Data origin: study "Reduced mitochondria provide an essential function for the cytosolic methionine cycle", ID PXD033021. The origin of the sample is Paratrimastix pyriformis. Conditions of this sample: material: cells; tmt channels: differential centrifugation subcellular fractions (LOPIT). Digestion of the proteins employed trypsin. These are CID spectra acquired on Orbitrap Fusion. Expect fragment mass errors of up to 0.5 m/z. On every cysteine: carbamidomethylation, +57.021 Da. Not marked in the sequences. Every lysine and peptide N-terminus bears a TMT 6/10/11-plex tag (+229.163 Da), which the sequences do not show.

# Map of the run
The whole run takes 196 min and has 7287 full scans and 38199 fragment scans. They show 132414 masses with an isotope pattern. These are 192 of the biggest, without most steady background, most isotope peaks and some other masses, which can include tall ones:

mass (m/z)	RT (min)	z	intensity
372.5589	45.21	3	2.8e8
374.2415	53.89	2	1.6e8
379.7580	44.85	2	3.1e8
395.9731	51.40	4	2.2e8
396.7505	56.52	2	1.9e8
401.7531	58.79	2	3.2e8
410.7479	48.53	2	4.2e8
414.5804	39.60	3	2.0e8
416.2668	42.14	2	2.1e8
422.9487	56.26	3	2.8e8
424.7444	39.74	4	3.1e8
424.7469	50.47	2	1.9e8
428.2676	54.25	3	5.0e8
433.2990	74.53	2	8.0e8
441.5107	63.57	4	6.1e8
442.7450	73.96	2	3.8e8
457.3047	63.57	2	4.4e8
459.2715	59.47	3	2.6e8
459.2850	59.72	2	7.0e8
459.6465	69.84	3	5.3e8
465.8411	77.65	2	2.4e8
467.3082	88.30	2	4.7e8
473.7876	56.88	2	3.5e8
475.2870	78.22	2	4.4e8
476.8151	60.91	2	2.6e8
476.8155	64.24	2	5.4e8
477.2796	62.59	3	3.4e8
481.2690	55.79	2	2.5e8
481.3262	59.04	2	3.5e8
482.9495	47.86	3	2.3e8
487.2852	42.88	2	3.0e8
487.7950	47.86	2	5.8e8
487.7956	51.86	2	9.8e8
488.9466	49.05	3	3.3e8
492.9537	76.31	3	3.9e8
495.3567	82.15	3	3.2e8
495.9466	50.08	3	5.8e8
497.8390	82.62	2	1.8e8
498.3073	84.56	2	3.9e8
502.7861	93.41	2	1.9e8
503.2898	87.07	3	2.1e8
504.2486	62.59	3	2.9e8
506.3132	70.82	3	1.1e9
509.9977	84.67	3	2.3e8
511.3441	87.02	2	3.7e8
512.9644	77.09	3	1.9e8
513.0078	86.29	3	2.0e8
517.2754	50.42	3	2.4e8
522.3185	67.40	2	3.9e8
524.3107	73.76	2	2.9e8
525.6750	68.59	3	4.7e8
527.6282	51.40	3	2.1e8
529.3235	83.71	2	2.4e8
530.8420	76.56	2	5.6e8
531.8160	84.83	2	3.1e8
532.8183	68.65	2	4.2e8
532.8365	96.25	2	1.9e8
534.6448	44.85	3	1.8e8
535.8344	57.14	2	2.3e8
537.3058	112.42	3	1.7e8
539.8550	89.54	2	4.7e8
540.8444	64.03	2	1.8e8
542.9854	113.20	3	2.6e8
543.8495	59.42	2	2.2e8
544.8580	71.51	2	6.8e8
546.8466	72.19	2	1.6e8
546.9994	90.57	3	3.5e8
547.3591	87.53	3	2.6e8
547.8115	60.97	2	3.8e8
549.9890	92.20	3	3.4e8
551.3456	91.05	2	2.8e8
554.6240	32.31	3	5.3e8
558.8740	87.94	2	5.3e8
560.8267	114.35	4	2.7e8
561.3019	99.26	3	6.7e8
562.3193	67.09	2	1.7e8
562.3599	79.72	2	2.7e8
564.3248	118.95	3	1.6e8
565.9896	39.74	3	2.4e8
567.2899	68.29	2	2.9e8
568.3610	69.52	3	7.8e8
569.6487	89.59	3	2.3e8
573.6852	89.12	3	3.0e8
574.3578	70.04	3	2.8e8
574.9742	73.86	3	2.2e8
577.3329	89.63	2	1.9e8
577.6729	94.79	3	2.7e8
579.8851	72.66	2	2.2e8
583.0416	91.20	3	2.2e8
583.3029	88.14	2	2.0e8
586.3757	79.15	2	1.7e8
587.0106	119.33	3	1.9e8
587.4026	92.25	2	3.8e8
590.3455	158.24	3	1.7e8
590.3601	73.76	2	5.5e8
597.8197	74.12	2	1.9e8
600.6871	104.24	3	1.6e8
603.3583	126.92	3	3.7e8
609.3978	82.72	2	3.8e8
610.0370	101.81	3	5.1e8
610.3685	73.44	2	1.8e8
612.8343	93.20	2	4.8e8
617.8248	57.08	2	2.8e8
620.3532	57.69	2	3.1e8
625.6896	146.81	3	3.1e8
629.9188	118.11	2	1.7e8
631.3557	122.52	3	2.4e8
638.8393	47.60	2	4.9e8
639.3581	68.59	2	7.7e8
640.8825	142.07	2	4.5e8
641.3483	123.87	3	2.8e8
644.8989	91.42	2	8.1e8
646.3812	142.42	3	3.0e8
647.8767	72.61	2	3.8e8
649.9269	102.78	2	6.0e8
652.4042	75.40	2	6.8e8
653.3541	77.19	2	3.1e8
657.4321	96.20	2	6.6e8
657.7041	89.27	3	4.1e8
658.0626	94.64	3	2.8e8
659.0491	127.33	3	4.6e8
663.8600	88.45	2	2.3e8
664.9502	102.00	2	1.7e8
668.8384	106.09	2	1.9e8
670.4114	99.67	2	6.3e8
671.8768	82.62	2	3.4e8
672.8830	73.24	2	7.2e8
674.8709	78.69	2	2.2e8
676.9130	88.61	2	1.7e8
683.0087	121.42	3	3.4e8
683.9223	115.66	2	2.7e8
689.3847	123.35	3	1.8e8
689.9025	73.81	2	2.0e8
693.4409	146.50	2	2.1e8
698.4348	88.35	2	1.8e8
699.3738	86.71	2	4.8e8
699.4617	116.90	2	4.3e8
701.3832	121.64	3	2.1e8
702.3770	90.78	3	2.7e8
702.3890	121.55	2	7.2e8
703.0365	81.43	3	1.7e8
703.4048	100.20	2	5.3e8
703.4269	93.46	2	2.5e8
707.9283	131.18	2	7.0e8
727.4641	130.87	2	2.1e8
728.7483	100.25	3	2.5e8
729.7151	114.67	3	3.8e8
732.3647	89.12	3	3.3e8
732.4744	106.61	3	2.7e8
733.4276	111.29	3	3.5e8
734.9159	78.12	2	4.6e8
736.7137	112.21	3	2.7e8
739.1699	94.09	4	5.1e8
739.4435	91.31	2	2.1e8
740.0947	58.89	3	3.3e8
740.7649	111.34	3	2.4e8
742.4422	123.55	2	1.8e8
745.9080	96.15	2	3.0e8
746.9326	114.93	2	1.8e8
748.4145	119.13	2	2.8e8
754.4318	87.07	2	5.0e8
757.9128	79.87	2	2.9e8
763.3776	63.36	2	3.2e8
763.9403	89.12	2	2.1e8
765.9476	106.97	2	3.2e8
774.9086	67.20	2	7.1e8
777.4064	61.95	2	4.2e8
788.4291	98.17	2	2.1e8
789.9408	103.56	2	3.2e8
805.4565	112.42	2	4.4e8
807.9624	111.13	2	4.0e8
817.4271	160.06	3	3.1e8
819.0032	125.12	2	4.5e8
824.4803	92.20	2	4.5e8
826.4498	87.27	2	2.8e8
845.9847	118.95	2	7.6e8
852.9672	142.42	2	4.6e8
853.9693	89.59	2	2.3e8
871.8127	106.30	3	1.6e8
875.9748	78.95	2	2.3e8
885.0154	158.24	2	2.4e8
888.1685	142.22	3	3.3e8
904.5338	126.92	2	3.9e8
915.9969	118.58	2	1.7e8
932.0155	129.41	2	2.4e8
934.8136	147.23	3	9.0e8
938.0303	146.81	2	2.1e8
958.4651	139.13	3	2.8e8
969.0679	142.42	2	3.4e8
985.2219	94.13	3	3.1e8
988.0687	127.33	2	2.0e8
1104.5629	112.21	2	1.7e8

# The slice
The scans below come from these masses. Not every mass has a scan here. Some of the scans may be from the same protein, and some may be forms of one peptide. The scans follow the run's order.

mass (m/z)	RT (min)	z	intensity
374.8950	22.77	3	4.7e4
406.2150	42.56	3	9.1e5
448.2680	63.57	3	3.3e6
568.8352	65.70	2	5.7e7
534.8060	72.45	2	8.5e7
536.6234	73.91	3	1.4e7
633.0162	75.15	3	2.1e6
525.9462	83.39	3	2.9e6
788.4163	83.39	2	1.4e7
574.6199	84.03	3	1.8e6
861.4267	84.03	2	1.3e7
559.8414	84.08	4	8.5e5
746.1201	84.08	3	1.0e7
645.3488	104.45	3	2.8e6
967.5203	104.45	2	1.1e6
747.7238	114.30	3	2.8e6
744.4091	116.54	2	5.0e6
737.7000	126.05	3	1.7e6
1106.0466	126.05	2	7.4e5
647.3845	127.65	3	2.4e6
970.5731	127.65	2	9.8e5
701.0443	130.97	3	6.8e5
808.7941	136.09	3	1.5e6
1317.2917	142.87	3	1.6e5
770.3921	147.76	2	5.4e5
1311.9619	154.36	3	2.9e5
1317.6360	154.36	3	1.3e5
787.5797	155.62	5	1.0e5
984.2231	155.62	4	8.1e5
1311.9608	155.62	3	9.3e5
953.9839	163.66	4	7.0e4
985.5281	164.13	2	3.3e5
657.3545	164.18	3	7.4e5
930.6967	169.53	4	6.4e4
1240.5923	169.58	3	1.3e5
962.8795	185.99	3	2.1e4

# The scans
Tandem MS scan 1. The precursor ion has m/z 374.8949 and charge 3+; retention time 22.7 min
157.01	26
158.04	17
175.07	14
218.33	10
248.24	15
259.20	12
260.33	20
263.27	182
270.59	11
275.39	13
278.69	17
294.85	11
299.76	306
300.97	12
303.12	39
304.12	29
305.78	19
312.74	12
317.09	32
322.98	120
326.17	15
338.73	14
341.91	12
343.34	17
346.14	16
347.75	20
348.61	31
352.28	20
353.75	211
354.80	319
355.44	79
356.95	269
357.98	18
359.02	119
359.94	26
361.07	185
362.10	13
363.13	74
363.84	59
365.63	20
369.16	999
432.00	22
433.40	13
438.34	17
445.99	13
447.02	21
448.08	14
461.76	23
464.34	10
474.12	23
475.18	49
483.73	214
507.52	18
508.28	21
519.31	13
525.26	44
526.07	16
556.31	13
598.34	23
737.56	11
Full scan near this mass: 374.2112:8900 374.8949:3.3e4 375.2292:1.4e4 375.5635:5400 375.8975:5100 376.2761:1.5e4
Proposed sequence: RPDRPPR, high
From: GPI anchored protein (PAPYR_1979, A0ABQ8UQH4)
What each peak is: 157.01 -> y1-H2O, 263.27 -> y4²⁺, 299.76 -> b3²⁺, 508.28 -> y4-NH3, 525.26 -> y4, 526.07 -> y4 13C, 598.34 -> b3

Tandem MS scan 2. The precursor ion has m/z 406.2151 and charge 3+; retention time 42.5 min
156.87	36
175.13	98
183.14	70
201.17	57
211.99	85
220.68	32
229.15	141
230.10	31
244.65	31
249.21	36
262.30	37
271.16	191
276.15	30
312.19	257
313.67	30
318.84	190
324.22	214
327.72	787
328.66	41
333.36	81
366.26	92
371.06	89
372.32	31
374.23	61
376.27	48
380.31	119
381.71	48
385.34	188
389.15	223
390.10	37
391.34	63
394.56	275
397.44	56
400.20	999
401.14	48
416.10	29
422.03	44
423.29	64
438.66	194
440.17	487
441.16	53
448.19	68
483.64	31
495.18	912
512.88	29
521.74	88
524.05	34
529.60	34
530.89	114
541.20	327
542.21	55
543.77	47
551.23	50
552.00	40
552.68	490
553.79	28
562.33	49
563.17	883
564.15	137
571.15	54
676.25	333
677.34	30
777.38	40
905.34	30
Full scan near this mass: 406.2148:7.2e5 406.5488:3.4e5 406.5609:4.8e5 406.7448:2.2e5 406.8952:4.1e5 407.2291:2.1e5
Proposed sequence: SMDLTQHR, very high
From: Membrane-associated protein (PAPYR_1043, A0ABQ8UVC9)
What each peak is: 175.13 -> y1, 271.16 -> y4²⁺, 312.19 -> y2, 318.84 -> y5-H2O²⁺, 327.72 -> y5²⁺, 380.31 -> b5-H2O²⁺, 385.34 -> y6²⁺, 389.15 -> b5²⁺, 400.20 -> prec-H2O³⁺, 440.17 -> y3, 441.16 -> y3 13C, 448.19 -> b2, 521.74 -> b7²⁺, 541.20 -> y4, 542.21 -> y4 13C, 563.17 -> b3, 564.15 -> b3 13C, 676.25 -> b4, 677.34 -> b4 13C, 777.38 -> b5, 905.34 -> b6

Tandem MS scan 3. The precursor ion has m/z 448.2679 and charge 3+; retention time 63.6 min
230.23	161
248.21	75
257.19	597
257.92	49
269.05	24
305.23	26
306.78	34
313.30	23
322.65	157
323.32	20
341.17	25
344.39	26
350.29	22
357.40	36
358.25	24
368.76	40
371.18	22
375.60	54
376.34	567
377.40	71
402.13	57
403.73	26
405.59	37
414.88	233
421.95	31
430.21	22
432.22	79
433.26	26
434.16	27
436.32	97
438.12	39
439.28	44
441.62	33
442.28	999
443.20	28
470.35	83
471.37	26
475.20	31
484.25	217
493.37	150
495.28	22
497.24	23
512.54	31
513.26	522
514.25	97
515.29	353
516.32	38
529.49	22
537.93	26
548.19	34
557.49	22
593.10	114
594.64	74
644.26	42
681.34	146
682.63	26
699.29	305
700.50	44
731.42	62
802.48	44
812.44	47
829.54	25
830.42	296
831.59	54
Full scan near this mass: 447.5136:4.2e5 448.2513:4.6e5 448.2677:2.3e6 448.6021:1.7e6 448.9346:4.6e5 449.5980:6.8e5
Proposed sequence: ATLPSMHK, very high
From: Membrane-associated protein (PAPYR_1043, A0ABQ8UVC9)
What each peak is: 257.19 -> y2²⁺, 322.65 -> y3²⁺, 376.34 -> y1, 377.40 -> y1 13C, 402.13 -> b2, 414.88 -> y5²⁺, 442.28 -> prec-H2O³⁺, 484.25 -> b7²⁺, 513.26 -> y2, 514.25 -> y2 13C, 515.29 -> b3, 516.32 -> b3 13C, 644.26 -> y3, 681.34 -> b5-H2O, 699.29 -> b5, 731.42 -> y4, 830.42 -> b6, 831.59 -> b6 13C

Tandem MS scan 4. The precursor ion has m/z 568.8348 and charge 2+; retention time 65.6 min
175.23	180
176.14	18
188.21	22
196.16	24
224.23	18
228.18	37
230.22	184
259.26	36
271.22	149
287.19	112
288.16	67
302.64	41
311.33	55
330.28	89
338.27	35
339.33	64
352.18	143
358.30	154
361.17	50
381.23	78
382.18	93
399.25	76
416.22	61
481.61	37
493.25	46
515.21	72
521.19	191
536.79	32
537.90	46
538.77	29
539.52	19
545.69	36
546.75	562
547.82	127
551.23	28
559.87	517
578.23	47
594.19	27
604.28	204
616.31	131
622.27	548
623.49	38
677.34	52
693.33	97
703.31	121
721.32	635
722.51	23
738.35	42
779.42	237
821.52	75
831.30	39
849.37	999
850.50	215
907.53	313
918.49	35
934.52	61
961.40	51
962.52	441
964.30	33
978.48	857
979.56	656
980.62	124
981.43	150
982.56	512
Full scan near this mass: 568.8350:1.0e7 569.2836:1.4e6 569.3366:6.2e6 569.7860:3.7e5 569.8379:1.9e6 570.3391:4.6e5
Proposed sequence: GAYTVQLR, very high
From: Membrane-associated protein (PAPYR_1043, A0ABQ8UVC9)
What each peak is: 175.23 -> y1, 259.26 -> a1, 271.22 -> y2-NH3, 287.19 -> b1, 288.16 -> y2, 330.28 -> a2, 358.30 -> b2, 399.25 -> y3-NH3, 416.22 -> y3, 493.25 -> a3, 515.21 -> y4, 521.19 -> b3, 559.87 -> prec-H2O²⁺, 604.28 -> b4-H2O, 616.31 -> y5, 622.27 -> b4, 703.31 -> b5-H2O, 721.32 -> b5, 722.51 -> b5 13C, 779.42 -> y6, 821.52 -> a6, 849.37 -> b6, 850.50 -> y7, 934.52 -> a7, 962.52 -> b7

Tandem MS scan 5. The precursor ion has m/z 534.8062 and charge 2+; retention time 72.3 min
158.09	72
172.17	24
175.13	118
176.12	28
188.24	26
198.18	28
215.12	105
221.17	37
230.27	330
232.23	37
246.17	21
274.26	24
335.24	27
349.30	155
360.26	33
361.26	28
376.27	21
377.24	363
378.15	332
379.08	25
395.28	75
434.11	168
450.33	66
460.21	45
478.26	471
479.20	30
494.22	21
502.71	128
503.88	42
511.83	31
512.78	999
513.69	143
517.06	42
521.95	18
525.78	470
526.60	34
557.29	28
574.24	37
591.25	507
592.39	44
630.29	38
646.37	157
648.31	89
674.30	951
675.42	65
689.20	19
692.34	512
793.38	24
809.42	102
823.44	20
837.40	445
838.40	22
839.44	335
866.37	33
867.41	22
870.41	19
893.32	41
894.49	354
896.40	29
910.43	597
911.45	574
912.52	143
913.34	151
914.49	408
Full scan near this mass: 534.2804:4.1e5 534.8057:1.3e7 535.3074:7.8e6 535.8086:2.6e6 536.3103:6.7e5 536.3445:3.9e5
Proposed sequence: FTPVYGR, very high
From: Membrane-associated protein (PAPYR_1043, A0ABQ8UVC9)
What each peak is: 158.09 -> y1-NH3, 175.13 -> y1, 215.12 -> y2-NH3, 232.23 -> y2, 349.30 -> a1, 377.24 -> b1, 395.28 -> y3, 450.33 -> a2, 460.21 -> b2-H2O, 478.26 -> b2, 479.20 -> b2 13C, 494.22 -> y4, 525.78 -> prec-H2O²⁺, 557.29 -> b3-H2O, 574.24 -> y5-NH3, 591.25 -> y5, 592.39 -> y5 13C, 646.37 -> a4, 674.30 -> b4, 692.34 -> y6, 809.42 -> a5, 837.40 -> b5, 838.40 -> b5 13C, 894.49 -> b6

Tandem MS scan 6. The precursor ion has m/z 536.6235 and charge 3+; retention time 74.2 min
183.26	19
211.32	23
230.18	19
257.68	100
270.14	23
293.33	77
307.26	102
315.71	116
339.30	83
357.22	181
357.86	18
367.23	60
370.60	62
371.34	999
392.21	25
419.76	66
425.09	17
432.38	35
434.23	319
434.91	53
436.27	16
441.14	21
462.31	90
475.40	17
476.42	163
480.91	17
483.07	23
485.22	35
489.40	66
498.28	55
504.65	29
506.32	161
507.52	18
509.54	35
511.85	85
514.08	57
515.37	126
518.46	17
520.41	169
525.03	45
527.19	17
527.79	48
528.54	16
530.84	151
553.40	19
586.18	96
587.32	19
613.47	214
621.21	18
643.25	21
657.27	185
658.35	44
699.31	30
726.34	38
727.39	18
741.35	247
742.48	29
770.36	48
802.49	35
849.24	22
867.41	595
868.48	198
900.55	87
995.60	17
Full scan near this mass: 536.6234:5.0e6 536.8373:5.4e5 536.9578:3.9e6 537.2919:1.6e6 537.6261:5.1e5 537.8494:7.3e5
Proposed sequence: HM(ox)VQPLATYFR, very high
From: Membrane-associated protein (PAPYR_1043, A0ABQ8UVC9)
What each peak is: 257.68 -> b2²⁺, 307.26 -> b3²⁺, 367.23 -> b1, 371.34 -> b4²⁺, 419.76 -> b5²⁺, 434.23 -> y7²⁺, 476.42 -> b6²⁺, 485.22 -> y3, 498.28 -> y8²⁺, 511.85 -> b7²⁺, 514.08 -> b2, 530.84 -> prec-H2O³⁺, 586.18 -> y4, 587.32 -> y4 13C, 657.27 -> y5, 658.35 -> y5 13C, 741.35 -> b4, 742.48 -> b4 13C, 770.36 -> y6, 867.41 -> y7, 868.48 -> y7 13C

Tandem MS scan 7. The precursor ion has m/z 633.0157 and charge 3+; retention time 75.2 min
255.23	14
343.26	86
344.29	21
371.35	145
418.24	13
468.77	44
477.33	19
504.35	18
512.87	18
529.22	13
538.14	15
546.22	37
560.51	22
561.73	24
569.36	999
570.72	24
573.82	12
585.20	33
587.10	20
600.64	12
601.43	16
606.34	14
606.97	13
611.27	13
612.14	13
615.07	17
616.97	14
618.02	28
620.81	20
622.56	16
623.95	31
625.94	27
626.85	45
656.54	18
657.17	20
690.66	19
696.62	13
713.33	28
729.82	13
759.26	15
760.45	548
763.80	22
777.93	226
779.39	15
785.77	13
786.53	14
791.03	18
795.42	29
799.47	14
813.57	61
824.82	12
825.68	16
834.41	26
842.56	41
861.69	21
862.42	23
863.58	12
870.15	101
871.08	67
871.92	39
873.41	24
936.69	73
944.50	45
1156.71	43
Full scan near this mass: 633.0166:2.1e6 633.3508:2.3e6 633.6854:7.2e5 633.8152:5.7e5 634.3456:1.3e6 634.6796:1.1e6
Proposed sequence: STQVDIAPDRLEAPR, very high
From: Membrane-associated protein (PAPYR_1043, A0ABQ8UVC9)
What each peak is: 343.26 -> y3, 371.35 -> y6²⁺, 546.22 -> b3, 560.51 -> y10-H2O²⁺, 569.36 -> y10²⁺, 585.20 -> y5, 618.02 -> y11-H2O²⁺, 626.85 -> y11²⁺, 657.17 -> b10²⁺, 713.33 -> b11²⁺, 760.45 -> b5, 777.93 -> b12²⁺, 813.57 -> b13²⁺, 873.41 -> b6, 944.50 -> b7, 1156.71 -> b9

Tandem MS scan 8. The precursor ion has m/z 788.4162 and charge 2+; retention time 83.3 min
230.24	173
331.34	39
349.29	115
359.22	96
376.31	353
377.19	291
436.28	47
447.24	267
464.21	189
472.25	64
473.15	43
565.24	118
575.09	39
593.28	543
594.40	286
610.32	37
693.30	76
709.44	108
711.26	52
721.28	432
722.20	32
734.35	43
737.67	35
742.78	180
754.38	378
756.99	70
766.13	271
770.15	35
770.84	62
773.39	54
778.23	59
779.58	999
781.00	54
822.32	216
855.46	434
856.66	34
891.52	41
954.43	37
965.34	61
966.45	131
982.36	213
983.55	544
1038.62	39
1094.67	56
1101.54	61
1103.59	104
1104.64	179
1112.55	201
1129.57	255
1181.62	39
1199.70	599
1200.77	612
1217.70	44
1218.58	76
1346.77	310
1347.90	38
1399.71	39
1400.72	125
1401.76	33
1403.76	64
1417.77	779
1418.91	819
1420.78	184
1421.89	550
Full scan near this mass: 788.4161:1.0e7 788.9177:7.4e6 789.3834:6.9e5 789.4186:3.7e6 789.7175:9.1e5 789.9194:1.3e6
Proposed sequence: FSEQTCFAK, very high
From: Membrane-associated protein (PAPYR_1043, A0ABQ8UVC9)
What each peak is: 349.29 -> a1, 359.22 -> y1-NH3, 376.31 -> y1, 436.28 -> a2, 447.24 -> y2, 464.21 -> b2, 565.24 -> a3, 575.09 -> b3-H2O, 593.28 -> b3, 693.30 -> a4, 721.28 -> b4, 722.20 -> b4 13C, 754.38 -> y4, 779.58 -> prec-H2O²⁺, 822.32 -> b5, 855.46 -> y5, 954.43 -> a6, 966.45 -> y6-NH3, 982.36 -> b6, 983.55 -> y6, 1094.67 -> y7-H2O, 1101.54 -> a7, 1112.55 -> y7, 1129.57 -> b7, 1181.62 -> y8-H2O, 1199.70 -> y8, 1200.77 -> b8

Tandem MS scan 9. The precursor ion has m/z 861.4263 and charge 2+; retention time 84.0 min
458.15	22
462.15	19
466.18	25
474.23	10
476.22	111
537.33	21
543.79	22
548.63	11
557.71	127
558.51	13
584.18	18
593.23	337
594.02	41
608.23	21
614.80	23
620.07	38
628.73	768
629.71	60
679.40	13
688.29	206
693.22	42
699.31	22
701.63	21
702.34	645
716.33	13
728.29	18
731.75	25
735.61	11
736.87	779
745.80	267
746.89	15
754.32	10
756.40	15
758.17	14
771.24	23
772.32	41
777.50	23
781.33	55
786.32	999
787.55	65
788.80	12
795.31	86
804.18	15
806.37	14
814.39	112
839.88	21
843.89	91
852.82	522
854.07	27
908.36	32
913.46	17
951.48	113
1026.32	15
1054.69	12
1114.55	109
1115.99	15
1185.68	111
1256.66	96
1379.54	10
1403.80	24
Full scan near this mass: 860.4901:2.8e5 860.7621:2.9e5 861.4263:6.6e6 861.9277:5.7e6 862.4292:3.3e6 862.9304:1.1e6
Proposed sequence: INNQDHYAAFSVN, very high
From: Membrane-associated protein (PAPYR_1043, A0ABQ8UVC9)
What each peak is: 466.18 -> y4, 476.22 -> b6²⁺, 537.33 -> y5, 557.71 -> b7²⁺, 593.23 -> b8²⁺, 608.23 -> y6, 628.73 -> b9²⁺, 699.31 -> b4, 702.34 -> b10²⁺, 736.87 -> b11-H2O²⁺, 745.80 -> b11²⁺, 771.24 -> y7, 795.31 -> b12²⁺, 814.39 -> b5, 852.82 -> prec-H2O²⁺, 908.36 -> y8, 951.48 -> b6, 1114.55 -> b7, 1185.68 -> b8, 1256.66 -> b9, 1403.80 -> b10

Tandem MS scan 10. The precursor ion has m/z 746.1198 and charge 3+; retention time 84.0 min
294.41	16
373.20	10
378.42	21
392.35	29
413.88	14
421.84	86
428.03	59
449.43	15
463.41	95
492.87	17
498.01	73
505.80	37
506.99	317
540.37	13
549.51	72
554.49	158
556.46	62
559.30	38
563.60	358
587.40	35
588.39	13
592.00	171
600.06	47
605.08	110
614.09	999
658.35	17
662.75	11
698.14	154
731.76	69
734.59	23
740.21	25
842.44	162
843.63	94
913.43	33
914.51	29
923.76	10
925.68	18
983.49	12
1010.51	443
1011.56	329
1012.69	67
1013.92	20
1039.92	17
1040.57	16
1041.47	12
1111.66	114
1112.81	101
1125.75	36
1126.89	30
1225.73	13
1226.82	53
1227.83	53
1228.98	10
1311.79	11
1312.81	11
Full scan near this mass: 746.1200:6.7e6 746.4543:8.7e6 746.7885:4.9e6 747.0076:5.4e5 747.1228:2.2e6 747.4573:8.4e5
Proposed sequence: KPVAASITPAPSVSVTPR, very high
From: GntP family permease (PAPYR_10016, A0ABQ8U6Y8)
What each peak is: 392.35 -> b3²⁺, 421.84 -> y8²⁺, 428.03 -> b4²⁺, 463.41 -> b5²⁺, 505.80 -> y10²⁺, 506.99 -> b6²⁺, 554.49 -> b7-H2O²⁺, 556.46 -> y11²⁺, 559.30 -> y5, 563.60 -> b7²⁺, 587.40 -> b1, 588.39 -> b1 13C, 605.08 -> b8-H2O²⁺, 614.09 -> b8²⁺, 658.35 -> y6, 698.14 -> b10²⁺, 740.21 -> prec-H2O³⁺, 842.44 -> y8, 843.63 -> y8 13C, 913.43 -> y9, 1010.51 -> y10, 1011.56 -> y10 13C, 1012.69 -> b6, 1111.66 -> y11, 1112.81 -> y11 13C, 1125.75 -> b7, 1126.89 -> b7 13C, 1226.82 -> b8, 1311.79 -> y13

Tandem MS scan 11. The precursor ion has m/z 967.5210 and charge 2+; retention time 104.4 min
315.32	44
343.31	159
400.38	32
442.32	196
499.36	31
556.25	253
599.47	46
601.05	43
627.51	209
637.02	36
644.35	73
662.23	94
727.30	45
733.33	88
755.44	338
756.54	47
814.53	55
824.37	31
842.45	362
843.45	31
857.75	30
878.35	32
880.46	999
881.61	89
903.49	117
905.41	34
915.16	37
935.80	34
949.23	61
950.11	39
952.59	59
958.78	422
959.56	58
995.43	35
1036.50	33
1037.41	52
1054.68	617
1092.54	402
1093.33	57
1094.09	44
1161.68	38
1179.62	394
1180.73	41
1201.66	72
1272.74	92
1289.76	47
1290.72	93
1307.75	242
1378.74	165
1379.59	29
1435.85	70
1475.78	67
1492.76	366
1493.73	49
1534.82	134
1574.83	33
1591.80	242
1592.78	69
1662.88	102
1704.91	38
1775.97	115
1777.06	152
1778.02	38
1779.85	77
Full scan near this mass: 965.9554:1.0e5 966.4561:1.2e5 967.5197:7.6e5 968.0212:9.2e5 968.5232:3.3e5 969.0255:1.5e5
Proposed sequence: LVNAQSPDFAYVQPR, very high
From: Membrane-associated protein (PAPYR_1043, A0ABQ8UVC9)
What each peak is: 315.32 -> a1, 343.31 -> b1, 400.38 -> y3, 442.32 -> b2, 499.36 -> y4, 556.25 -> b3, 599.47 -> a4, 627.51 -> b4, 644.35 -> y5-H2O, 662.23 -> y5, 733.33 -> y6, 755.44 -> b5, 756.54 -> b5 13C, 814.53 -> a6, 824.37 -> b6-H2O, 842.45 -> b6, 843.45 -> b6 13C, 880.46 -> y7, 881.61 -> y7 13C, 958.78 -> prec-H2O²⁺, 995.43 -> y8, 1036.50 -> b8-H2O, 1054.68 -> b8, 1092.54 -> y9, 1161.68 -> y10-H2O, 1179.62 -> y10, 1180.73 -> y10 13C, 1201.66 -> b9, 1272.74 -> b10, 1289.76 -> y11-H2O, 1307.75 -> y11, 1378.74 -> y12, 1379.59 -> y12 13C, 1435.85 -> b11, 1475.78 -> y13-NH3, 1492.76 -> y13, 1493.73 -> y13 13C, 1534.82 -> b12, 1574.83 -> y14-NH3, 1591.80 -> y14, 1592.78 -> y14 13C, 1662.88 -> b13

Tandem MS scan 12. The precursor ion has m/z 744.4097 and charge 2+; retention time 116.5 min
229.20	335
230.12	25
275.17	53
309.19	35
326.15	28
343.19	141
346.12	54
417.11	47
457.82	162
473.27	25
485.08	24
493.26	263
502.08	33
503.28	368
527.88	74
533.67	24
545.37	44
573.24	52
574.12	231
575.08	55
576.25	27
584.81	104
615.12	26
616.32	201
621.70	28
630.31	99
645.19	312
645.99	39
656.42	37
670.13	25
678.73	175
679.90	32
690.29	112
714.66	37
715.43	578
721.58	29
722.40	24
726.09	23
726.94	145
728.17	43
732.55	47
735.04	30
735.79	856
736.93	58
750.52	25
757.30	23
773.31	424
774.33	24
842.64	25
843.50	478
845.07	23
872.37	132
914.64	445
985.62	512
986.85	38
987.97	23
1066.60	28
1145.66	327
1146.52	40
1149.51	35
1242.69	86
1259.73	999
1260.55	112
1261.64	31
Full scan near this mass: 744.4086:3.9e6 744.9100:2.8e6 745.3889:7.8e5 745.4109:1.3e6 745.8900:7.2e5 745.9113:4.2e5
Proposed sequence: SSVLVQAACNPL, very high
From: Membrane-associated protein (PAPYR_1043, A0ABQ8UVC9)
What each peak is: 229.20 -> y2, 326.15 -> y3-NH3, 343.19 -> y3, 503.28 -> b3 or y4, 574.12 -> y5, 575.08 -> y5 13C, 616.32 -> b4, 645.19 -> y6, 715.43 -> b5, 735.79 -> prec-H2O²⁺, 773.31 -> y7, 774.33 -> y7 13C, 843.50 -> b6, 872.37 -> y8, 914.64 -> b7, 985.62 -> b8 or y9, 1066.60 -> y10-H2O, 1145.66 -> b9, 1146.52 -> b9 13C, 1242.69 -> b10-NH3, 1259.73 -> b10, 1260.55 -> b10 13C

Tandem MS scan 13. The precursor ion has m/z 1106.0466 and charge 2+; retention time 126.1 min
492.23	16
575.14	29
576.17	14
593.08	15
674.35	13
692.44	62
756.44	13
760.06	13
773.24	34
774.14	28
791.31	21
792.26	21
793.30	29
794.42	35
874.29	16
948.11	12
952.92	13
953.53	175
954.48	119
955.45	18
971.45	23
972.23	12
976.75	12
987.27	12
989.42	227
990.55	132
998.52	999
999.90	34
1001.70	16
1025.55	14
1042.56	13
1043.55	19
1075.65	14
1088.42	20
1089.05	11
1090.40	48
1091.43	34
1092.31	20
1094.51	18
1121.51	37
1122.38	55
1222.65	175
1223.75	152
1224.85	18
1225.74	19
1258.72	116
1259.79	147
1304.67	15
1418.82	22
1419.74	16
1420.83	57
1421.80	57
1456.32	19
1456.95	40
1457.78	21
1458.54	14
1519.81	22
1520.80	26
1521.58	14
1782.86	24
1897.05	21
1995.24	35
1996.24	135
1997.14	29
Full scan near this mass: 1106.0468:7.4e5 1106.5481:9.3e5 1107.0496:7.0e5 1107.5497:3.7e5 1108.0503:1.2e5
Proposed sequence: DFTVTCPATPTPTYNVPT, very high
From: Membrane-associated protein (PAPYR_1043, A0ABQ8UVC9)
What each peak is: 692.44 -> b4, 791.31 -> y7, 793.30 -> b5, 953.53 -> b6, 954.48 -> b6 13C, 971.45 -> y9-H2O, 989.42 -> y9, 990.55 -> y9 13C, 1090.40 -> y10, 1091.43 -> y10 13C, 1121.51 -> b8, 1222.65 -> b9, 1223.75 -> b9 13C, 1258.72 -> y12, 1418.82 -> y13, 1419.74 -> y13 13C, 1420.83 -> b11, 1421.80 -> b11 13C, 1519.81 -> y14, 1520.80 -> y14 13C, 1995.24 -> b16

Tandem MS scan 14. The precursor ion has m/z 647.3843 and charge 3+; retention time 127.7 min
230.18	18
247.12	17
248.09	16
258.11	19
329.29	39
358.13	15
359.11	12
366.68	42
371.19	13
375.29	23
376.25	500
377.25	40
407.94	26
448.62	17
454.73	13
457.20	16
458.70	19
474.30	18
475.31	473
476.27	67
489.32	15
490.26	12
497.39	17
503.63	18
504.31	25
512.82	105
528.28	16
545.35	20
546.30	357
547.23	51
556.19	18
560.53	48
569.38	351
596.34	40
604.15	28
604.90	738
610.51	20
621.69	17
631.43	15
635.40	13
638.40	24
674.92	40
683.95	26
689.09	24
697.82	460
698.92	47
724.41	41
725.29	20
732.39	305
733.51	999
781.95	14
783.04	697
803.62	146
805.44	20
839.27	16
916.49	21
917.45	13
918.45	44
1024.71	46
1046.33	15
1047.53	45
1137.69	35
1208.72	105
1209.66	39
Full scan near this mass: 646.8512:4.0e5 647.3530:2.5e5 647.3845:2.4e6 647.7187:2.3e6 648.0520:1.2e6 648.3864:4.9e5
Proposed sequence: VPALDNGQLAWAVK, very high
From: GPI anchored protein (PAPYR_1979, A0ABQ8UQH4)
What each peak is: 329.29 -> b1, 366.68 -> y4²⁺, 376.25 -> y1, 377.25 -> y1 13C, 475.31 -> y2, 476.27 -> y2 13C, 512.82 -> b8²⁺, 546.30 -> y3, 547.23 -> y3 13C, 560.53 -> b9-H2O²⁺, 569.38 -> b9²⁺, 604.90 -> b10²⁺, 610.51 -> b4, 689.09 -> b11-H2O²⁺, 697.82 -> b11²⁺, 724.41 -> b12-H2O²⁺, 732.39 -> y4, 733.51 -> b12²⁺, 783.04 -> b13²⁺, 803.62 -> y5, 916.49 -> y6, 917.45 -> y6 13C, 1024.71 -> b8, 1137.69 -> b9, 1208.72 -> b10, 1209.66 -> b10 13C

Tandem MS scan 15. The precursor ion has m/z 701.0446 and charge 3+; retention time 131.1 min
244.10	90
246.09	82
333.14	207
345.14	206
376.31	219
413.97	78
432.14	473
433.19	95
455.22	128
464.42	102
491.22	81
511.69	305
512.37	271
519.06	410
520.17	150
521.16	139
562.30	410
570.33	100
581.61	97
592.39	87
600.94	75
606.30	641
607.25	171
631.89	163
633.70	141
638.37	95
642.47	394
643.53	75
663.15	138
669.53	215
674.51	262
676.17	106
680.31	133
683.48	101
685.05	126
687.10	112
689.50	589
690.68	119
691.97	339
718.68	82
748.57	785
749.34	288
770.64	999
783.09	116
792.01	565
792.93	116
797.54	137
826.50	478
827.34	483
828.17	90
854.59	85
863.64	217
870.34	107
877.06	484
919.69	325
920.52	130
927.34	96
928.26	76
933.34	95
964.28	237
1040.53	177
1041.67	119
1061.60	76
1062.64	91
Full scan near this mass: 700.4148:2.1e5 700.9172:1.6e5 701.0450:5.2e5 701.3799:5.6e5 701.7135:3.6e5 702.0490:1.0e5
Proposed sequence: FASQYTIQDLVSSSVAR, very high
From: GPI anchored protein (PAPYR_1979, A0ABQ8UQH4)
What each peak is: 246.09 -> y2, 345.14 -> y3, 432.14 -> y4, 433.19 -> y4 13C, 519.06 -> y5, 520.17 -> y5 13C, 606.30 -> y6, 607.25 -> y6 13C, 638.37 -> y12²⁺, 642.47 -> b9²⁺, 663.15 -> b4, 748.57 -> b11²⁺, 792.01 -> b12²⁺, 826.50 -> b5 or b13-H2O²⁺, 827.34 -> y15²⁺, 919.69 -> b15-H2O²⁺, 927.34 -> b6, 933.34 -> y9, 964.28 -> b16²⁺, 1040.53 -> b7, 1041.67 -> b7 13C, 1061.60 -> y10

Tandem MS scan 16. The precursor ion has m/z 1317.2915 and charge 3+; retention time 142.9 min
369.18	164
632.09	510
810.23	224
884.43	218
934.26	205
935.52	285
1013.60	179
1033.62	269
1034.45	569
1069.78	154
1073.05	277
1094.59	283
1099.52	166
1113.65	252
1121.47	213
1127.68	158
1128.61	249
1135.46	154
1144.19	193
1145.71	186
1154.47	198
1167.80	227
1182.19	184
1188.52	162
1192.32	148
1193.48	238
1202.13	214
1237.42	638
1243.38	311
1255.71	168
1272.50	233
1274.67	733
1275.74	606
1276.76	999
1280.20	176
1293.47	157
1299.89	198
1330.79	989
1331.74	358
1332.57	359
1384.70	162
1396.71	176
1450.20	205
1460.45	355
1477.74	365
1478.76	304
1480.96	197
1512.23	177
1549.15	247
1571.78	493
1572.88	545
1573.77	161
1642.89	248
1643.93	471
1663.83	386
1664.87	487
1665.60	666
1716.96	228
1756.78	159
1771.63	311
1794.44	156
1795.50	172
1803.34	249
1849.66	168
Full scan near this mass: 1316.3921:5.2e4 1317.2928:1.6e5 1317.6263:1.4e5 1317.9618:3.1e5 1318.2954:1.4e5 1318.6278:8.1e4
Proposed sequence: YNSGTFGGNFPSLALESESVDAM(ox)PAEVSSQLTAN(deam)GR, low; alternatively YNSGTFGGNFPSLALESESVDAM(ox)PAEVSSQ(deam)LTANGR, very low
From: Membrane-associated protein (PAPYR_1043, A0ABQ8UVC9), if the peptide is right
What each peak is (top candidate): 1013.60 -> b8, 1033.62 -> y10, 1094.59 -> b19²⁺, 1127.68 -> b9, 1144.19 -> b20²⁺, 1145.71 -> y22-H2O²⁺ or y11-NH3, 1154.47 -> y22²⁺, 1237.42 -> b22²⁺, 1274.67 -> b10, 1275.74 -> b10 13C, 1330.79 -> y13, 1331.74 -> y13 13C, 1450.20 -> b26-H2O²⁺, 1477.74 -> y14, 1478.76 -> y14 13C, 1571.78 -> b13, 1572.88 -> b13 13C, 1642.89 -> b14, 1663.83 -> y16, 1664.87 -> y16 13C

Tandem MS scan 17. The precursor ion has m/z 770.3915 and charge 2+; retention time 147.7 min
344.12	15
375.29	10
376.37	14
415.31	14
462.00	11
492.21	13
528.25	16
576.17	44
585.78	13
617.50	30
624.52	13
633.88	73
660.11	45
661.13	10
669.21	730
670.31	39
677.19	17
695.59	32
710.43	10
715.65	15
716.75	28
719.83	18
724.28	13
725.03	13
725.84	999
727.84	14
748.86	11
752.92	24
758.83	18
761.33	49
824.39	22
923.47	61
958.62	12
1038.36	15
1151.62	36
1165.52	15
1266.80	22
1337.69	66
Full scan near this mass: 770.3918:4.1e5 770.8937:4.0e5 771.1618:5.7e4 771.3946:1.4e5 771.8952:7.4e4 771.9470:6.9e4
Proposed sequence: DGSTSFVDLDALA, high
From: Membrane-associated protein (PAPYR_1043, A0ABQ8UVC9)
What each peak is: 617.50 -> y6, 761.33 -> prec-H2O²⁺, 824.39 -> b6, 923.47 -> b7, 1151.62 -> b9, 1266.80 -> b10, 1337.69 -> b11

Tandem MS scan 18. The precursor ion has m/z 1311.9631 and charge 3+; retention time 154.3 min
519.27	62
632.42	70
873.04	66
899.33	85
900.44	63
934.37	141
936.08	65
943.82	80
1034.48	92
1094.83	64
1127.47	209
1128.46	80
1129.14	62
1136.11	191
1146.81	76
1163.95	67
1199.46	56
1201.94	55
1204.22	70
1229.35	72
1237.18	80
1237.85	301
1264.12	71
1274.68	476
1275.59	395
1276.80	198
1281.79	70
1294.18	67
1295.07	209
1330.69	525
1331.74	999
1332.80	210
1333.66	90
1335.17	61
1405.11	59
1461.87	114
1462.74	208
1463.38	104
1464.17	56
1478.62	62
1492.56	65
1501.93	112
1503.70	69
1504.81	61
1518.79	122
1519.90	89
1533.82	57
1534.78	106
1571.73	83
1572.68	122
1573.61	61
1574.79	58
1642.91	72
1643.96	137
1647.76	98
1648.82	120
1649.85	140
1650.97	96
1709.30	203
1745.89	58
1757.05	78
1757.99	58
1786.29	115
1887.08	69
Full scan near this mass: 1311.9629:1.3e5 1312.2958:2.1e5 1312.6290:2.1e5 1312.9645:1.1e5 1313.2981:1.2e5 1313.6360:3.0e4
Proposed sequence: YNSGTFGGNFPSLALESESVDAMPAEVSSQLTAN(deam)GR, moderate
From: Membrane-associated protein (PAPYR_1043, A0ABQ8UVC9), if the peptide is right
What each peak is: 519.27 -> y5, 632.42 -> y6, 899.33 -> b6, 900.44 -> b6 13C, 934.37 -> y9, 1094.83 -> b19²⁺, 1127.47 -> b9, 1128.46 -> b9 13C, 1146.81 -> y22²⁺, 1237.18 -> b22²⁺, 1274.68 -> b10, 1275.59 -> b10 13C, 1330.69 -> y13, 1571.73 -> b13, 1647.76 -> y16, 1648.82 -> y16 13C

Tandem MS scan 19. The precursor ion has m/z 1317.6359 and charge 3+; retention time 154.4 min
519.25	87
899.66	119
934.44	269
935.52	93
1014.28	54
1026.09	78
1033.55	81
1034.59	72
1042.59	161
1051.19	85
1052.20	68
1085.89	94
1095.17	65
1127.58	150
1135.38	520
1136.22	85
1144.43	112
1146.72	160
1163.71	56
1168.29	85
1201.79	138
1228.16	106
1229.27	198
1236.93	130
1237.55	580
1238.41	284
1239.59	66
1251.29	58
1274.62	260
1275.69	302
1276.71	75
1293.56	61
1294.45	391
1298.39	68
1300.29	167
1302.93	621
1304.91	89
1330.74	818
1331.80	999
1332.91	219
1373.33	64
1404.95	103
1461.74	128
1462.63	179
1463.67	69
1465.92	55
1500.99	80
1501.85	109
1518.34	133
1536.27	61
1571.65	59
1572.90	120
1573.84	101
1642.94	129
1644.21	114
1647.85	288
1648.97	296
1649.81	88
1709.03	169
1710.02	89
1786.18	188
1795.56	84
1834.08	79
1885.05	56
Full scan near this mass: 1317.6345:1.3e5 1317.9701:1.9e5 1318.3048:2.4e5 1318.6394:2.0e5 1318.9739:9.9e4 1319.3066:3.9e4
Proposed sequence: YNSGTFGGNFPSLALESESVDAM(ox)PAEVSSQLTAN(deam)GR isolated at M+1, moderate
From: Membrane-associated protein (PAPYR_1043, A0ABQ8UVC9), if the peptide is right
What each peak is: 519.25 -> y5, 934.44 -> y9, 935.52 -> y9 13C, 1033.55 -> y10, 1051.19 -> b18²⁺, 1127.58 -> b9, 1135.38 -> b20-H2O²⁺, 1144.43 -> b20²⁺, 1201.79 -> b21²⁺, 1228.16 -> b22-H2O²⁺, 1237.55 -> b22²⁺, 1274.62 -> b10, 1330.74 -> y13, 1642.94 -> b14, 1885.05 -> b16

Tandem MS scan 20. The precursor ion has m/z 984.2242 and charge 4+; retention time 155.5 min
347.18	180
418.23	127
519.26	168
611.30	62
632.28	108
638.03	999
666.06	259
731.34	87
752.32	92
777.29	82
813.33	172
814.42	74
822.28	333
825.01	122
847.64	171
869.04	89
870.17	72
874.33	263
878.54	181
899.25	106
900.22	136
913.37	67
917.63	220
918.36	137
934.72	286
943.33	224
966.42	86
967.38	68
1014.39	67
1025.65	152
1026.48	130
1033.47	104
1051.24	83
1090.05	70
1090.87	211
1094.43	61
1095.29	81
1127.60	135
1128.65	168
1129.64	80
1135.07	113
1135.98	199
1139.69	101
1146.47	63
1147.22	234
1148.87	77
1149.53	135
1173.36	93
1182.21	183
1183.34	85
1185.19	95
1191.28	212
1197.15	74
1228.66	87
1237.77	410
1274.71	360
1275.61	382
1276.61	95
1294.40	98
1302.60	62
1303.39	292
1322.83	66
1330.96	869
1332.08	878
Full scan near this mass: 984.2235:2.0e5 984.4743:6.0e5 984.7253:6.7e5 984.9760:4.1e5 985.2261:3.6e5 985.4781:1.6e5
Proposed sequence: YNSGTFGGNFPSLALESESVDAMPAEVSSQLTAN(deam)GR, high
From: Membrane-associated protein (PAPYR_1043, A0ABQ8UVC9)
What each peak is: 347.18 -> y3, 418.23 -> y4, 519.26 -> y5, 632.28 -> y6, 638.03 -> b10²⁺, 666.06 -> y13²⁺, 752.32 -> b5, 822.28 -> b14²⁺, 847.64 -> y8, 874.33 -> y17²⁺, 917.63 -> y18²⁺ or y9-NH3, 934.72 -> y9, 1025.65 -> y20²⁺, 1033.47 -> y10, 1051.24 -> b18²⁺, 1090.05 -> y21²⁺, 1127.60 -> b9, 1182.21 -> y23²⁺, 1274.71 -> b10, 1302.60 -> b23²⁺, 1330.96 -> y26²⁺ or y13

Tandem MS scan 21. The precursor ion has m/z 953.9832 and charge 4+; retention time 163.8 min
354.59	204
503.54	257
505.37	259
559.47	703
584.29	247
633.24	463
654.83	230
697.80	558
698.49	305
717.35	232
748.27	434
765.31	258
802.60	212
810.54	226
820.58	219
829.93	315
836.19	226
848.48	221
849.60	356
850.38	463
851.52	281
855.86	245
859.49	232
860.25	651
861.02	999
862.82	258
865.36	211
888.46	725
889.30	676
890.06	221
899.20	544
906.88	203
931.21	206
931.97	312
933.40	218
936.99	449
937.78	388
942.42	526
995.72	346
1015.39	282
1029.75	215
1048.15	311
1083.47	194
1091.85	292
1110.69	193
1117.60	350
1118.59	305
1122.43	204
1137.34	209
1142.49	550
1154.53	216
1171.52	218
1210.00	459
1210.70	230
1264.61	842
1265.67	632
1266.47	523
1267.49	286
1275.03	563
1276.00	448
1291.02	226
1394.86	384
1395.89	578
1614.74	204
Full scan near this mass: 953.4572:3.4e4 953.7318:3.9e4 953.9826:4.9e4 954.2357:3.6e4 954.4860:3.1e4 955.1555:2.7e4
Proposed sequence: GPAEDAEFAFPCDEAAEGPQVPPSVALITLTVQR isolated at M+1, high
From: GPI anchored protein (PAPYR_1979, A0ABQ8UQH4)
What each peak is: 503.54 -> y4, 584.29 -> b4, 717.35 -> y6, 860.25 -> y16²⁺, 888.46 -> y17²⁺, 1117.60 -> b9, 1118.59 -> b9 13C, 1137.34 -> y22-H2O²⁺, 1210.00 -> b21²⁺, 1264.61 -> b10, 1265.67 -> b10 13C, 1275.03 -> y24²⁺, 1394.86 -> y13, 1614.74 -> y30²⁺

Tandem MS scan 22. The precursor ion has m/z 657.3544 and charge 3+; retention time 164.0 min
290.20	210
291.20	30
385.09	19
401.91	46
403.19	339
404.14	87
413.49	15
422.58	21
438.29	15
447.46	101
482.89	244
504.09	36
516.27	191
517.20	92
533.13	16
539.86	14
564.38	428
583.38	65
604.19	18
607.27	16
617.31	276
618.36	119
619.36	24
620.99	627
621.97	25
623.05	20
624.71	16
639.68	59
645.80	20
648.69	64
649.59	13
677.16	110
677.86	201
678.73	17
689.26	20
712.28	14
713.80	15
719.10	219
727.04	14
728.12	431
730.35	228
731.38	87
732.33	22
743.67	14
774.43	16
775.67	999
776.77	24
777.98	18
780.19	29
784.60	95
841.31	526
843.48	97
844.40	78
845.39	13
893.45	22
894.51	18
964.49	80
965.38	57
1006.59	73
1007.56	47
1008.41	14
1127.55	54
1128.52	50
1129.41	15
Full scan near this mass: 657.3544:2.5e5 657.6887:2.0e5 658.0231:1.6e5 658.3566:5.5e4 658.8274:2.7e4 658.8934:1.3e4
Proposed sequence: SSESCLAYILTLLDR, very high
From: GPI anchored protein (PAPYR_1979, A0ABQ8UQH4)
What each peak is: 290.20 -> y2, 403.19 -> y3, 447.46 -> b6²⁺, 482.89 -> b7²⁺, 516.27 -> y4, 564.38 -> b8²⁺, 617.31 -> y5, 618.36 -> y5 13C, 620.99 -> b9²⁺, 677.16 -> b10²⁺, 719.10 -> b11-H2O²⁺ or y12²⁺, 728.12 -> b11²⁺, 730.35 -> y6, 731.38 -> y6 13C, 775.67 -> b12-H2O²⁺, 780.19 -> b5, 784.60 -> b12²⁺, 841.31 -> b13²⁺, 843.48 -> y7, 893.45 -> b6, 964.49 -> b7, 965.38 -> b7 13C, 1006.59 -> y8, 1007.56 -> y8 13C, 1127.55 -> b8

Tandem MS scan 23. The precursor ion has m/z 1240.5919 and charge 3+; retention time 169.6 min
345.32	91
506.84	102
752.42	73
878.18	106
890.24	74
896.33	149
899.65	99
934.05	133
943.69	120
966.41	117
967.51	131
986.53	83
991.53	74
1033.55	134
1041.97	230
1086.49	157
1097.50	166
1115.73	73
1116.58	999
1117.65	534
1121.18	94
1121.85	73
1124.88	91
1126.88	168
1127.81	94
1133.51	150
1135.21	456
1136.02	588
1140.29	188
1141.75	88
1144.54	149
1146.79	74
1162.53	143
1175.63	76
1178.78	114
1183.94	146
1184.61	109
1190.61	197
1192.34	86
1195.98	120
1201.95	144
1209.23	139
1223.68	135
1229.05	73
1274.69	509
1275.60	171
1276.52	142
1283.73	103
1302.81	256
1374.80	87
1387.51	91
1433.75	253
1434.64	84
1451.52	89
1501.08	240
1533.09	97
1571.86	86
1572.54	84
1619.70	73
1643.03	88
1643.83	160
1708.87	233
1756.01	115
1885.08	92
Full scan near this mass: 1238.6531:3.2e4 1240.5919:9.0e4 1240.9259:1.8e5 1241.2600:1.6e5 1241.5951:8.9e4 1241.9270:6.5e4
Against scan 20, this peptide measures about 214.11 Da lighter. Shared peaks include scan 20's b5, b10 and b23²⁺.
Proposed sequence: YNSGTFGGNFPSLALESESVDAMPAEVSSQLTAN, high
From: Membrane-associated protein (PAPYR_1043, A0ABQ8UVC9)
What each peak is: 752.42 -> b5, 899.65 -> b6, 986.53 -> b17²⁺, 1116.58 -> y11, 1117.65 -> y11 13C, 1135.21 -> b20-H2O²⁺, 1144.54 -> b20²⁺, 1201.95 -> b21²⁺, 1274.69 -> b10, 1275.60 -> b10 13C, 1302.81 -> b23²⁺, 1433.75 -> y14, 1434.64 -> y14 13C, 1451.52 -> b26²⁺, 1501.08 -> b27²⁺, 1571.86 -> b13, 1619.70 -> y16, 1643.03 -> b14 or b30-H2O²⁺, 1756.01 -> b15, 1885.08 -> b16

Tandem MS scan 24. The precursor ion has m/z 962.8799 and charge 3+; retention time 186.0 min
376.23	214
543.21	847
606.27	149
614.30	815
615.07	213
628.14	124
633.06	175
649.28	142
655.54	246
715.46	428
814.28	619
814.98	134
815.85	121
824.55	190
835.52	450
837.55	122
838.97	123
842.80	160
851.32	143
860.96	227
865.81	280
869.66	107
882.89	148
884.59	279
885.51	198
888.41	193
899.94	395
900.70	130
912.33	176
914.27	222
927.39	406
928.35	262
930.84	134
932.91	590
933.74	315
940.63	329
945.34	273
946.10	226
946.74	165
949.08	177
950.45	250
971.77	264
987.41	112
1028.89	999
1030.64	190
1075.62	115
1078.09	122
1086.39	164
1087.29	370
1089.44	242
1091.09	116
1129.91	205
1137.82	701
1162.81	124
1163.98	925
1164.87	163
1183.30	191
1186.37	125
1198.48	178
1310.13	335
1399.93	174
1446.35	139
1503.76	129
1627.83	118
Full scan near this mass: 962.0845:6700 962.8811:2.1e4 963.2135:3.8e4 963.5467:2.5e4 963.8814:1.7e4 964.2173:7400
Proposed sequence: TDLLTPYGAFPLVLAGTLVTAPAAER, moderate
From: GPI anchored protein (PAPYR_1979, A0ABQ8UQH4), if the peptide is right
What each peak is: 543.21 -> y5, 614.30 -> y6, 715.46 -> y7, 814.28 -> y8, 865.81 -> b14²⁺, 927.39 -> y9, 928.35 -> y9 13C, 971.77 -> b17-H2O²⁺

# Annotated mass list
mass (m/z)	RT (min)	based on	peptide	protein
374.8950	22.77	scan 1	RPDRPPR	GPI anchored protein (A0ABQ8UQH4)
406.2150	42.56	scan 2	SMDLTQHR	Membrane-associated protein (A0ABQ8UVC9)
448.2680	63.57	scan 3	ATLPSMHK	Membrane-associated protein (A0ABQ8UVC9)
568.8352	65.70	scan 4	GAYTVQLR	Membrane-associated protein (A0ABQ8UVC9)
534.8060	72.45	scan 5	FTPVYGR	Membrane-associated protein (A0ABQ8UVC9)
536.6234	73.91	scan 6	HM(ox)VQPLATYFR	Membrane-associated protein (A0ABQ8UVC9)
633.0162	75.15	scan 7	STQVDIAPDRLEAPR	Membrane-associated protein (A0ABQ8UVC9)
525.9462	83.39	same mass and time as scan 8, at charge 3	FSEQTCFAK	Membrane-associated protein (A0ABQ8UVC9)
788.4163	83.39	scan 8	FSEQTCFAK	Membrane-associated protein (A0ABQ8UVC9)
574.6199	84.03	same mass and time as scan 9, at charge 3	INNQDHYAAFSVN	Membrane-associated protein (A0ABQ8UVC9)
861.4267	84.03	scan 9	INNQDHYAAFSVN	Membrane-associated protein (A0ABQ8UVC9)
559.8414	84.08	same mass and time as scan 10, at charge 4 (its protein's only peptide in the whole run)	KPVAASITPAPSVSVTPR	GntP family permease (A0ABQ8U6Y8) (rests on one peptide)
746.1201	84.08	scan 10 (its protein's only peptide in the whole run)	KPVAASITPAPSVSVTPR	GntP family permease (A0ABQ8U6Y8) (rests on one peptide)
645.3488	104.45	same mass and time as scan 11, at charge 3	LVNAQSPDFAYVQPR	Membrane-associated protein (A0ABQ8UVC9)
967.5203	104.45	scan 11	LVNAQSPDFAYVQPR	Membrane-associated protein (A0ABQ8UVC9)
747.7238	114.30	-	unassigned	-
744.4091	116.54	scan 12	SSVLVQAACNPL	Membrane-associated protein (A0ABQ8UVC9)
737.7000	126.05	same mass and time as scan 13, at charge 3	DFTVTCPATPTPTYNVPT	Membrane-associated protein (A0ABQ8UVC9)
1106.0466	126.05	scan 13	DFTVTCPATPTPTYNVPT	Membrane-associated protein (A0ABQ8UVC9)
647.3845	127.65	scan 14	VPALDNGQLAWAVK	GPI anchored protein (A0ABQ8UQH4)
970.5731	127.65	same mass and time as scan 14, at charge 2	VPALDNGQLAWAVK	GPI anchored protein (A0ABQ8UQH4)
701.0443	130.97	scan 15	FASQYTIQDLVSSSVAR	GPI anchored protein (A0ABQ8UQH4)
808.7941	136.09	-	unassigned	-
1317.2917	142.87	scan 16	YNSGTFGGNFPSLALESESVDAM(ox)PAEVSSQLTAN(deam)GR (uncertain)	Membrane-associated protein (A0ABQ8UVC9), if the peptide is right
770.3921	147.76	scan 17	DGSTSFVDLDALA	Membrane-associated protein (A0ABQ8UVC9)
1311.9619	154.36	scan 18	YNSGTFGGNFPSLALESESVDAMPAEVSSQLTAN(deam)GR (uncertain)	Membrane-associated protein (A0ABQ8UVC9), if the peptide is right
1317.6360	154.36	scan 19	YNSGTFGGNFPSLALESESVDAM(ox)PAEVSSQLTAN(deam)GR isolated at M+1 (uncertain)	Membrane-associated protein (A0ABQ8UVC9), if the peptide is right
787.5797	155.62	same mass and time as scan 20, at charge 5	YNSGTFGGNFPSLALESESVDAMPAEVSSQLTAN(deam)GR	Membrane-associated protein (A0ABQ8UVC9)
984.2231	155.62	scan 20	YNSGTFGGNFPSLALESESVDAMPAEVSSQLTAN(deam)GR	Membrane-associated protein (A0ABQ8UVC9)
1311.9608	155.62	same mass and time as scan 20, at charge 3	YNSGTFGGNFPSLALESESVDAMPAEVSSQLTAN(deam)GR	Membrane-associated protein (A0ABQ8UVC9)
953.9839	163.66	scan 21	GPAEDAEFAFPCDEAAEGPQVPPSVALITLTVQR isolated at M+1	GPI anchored protein (A0ABQ8UQH4)
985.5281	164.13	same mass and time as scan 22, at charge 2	SSESCLAYILTLLDR	GPI anchored protein (A0ABQ8UQH4)
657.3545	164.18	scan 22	SSESCLAYILTLLDR	GPI anchored protein (A0ABQ8UQH4)
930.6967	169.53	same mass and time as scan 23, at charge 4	YNSGTFGGNFPSLALESESVDAMPAEVSSQLTAN	Membrane-associated protein (A0ABQ8UVC9)
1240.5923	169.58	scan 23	YNSGTFGGNFPSLALESESVDAMPAEVSSQLTAN	Membrane-associated protein (A0ABQ8UVC9)
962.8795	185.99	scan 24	TDLLTPYGAFPLVLAGTLVTAPAAER (uncertain)	GPI anchored protein (A0ABQ8UQH4), if the peptide is right

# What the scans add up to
- Scans 1, 14, 15, 21 and 22: 5 peptides of GPI anchored protein (PAPYR_1979, A0ABQ8UQH4). These scans cover residues 34-50, 139-153, 192-205, 1811-1817 and 2287-2320 of its 2619 residues. Scan 24 may belong here too.
- Scans 2, 3, 4, 5, 6, 7, 8, 9, 11, 12, 13, 17, 20 and 23: 14 peptides of Membrane-associated protein (PAPYR_1043, A0ABQ8UVC9). These scans cover residues 251-258, 394-408, 428-467, 471-478, 672-680, 690-725, 888-905, 1131-1141, 1166-1173, 1316-1322 and 1367-1379 of its 1609 residues. Scans 16, 18 and 19 may belong here too.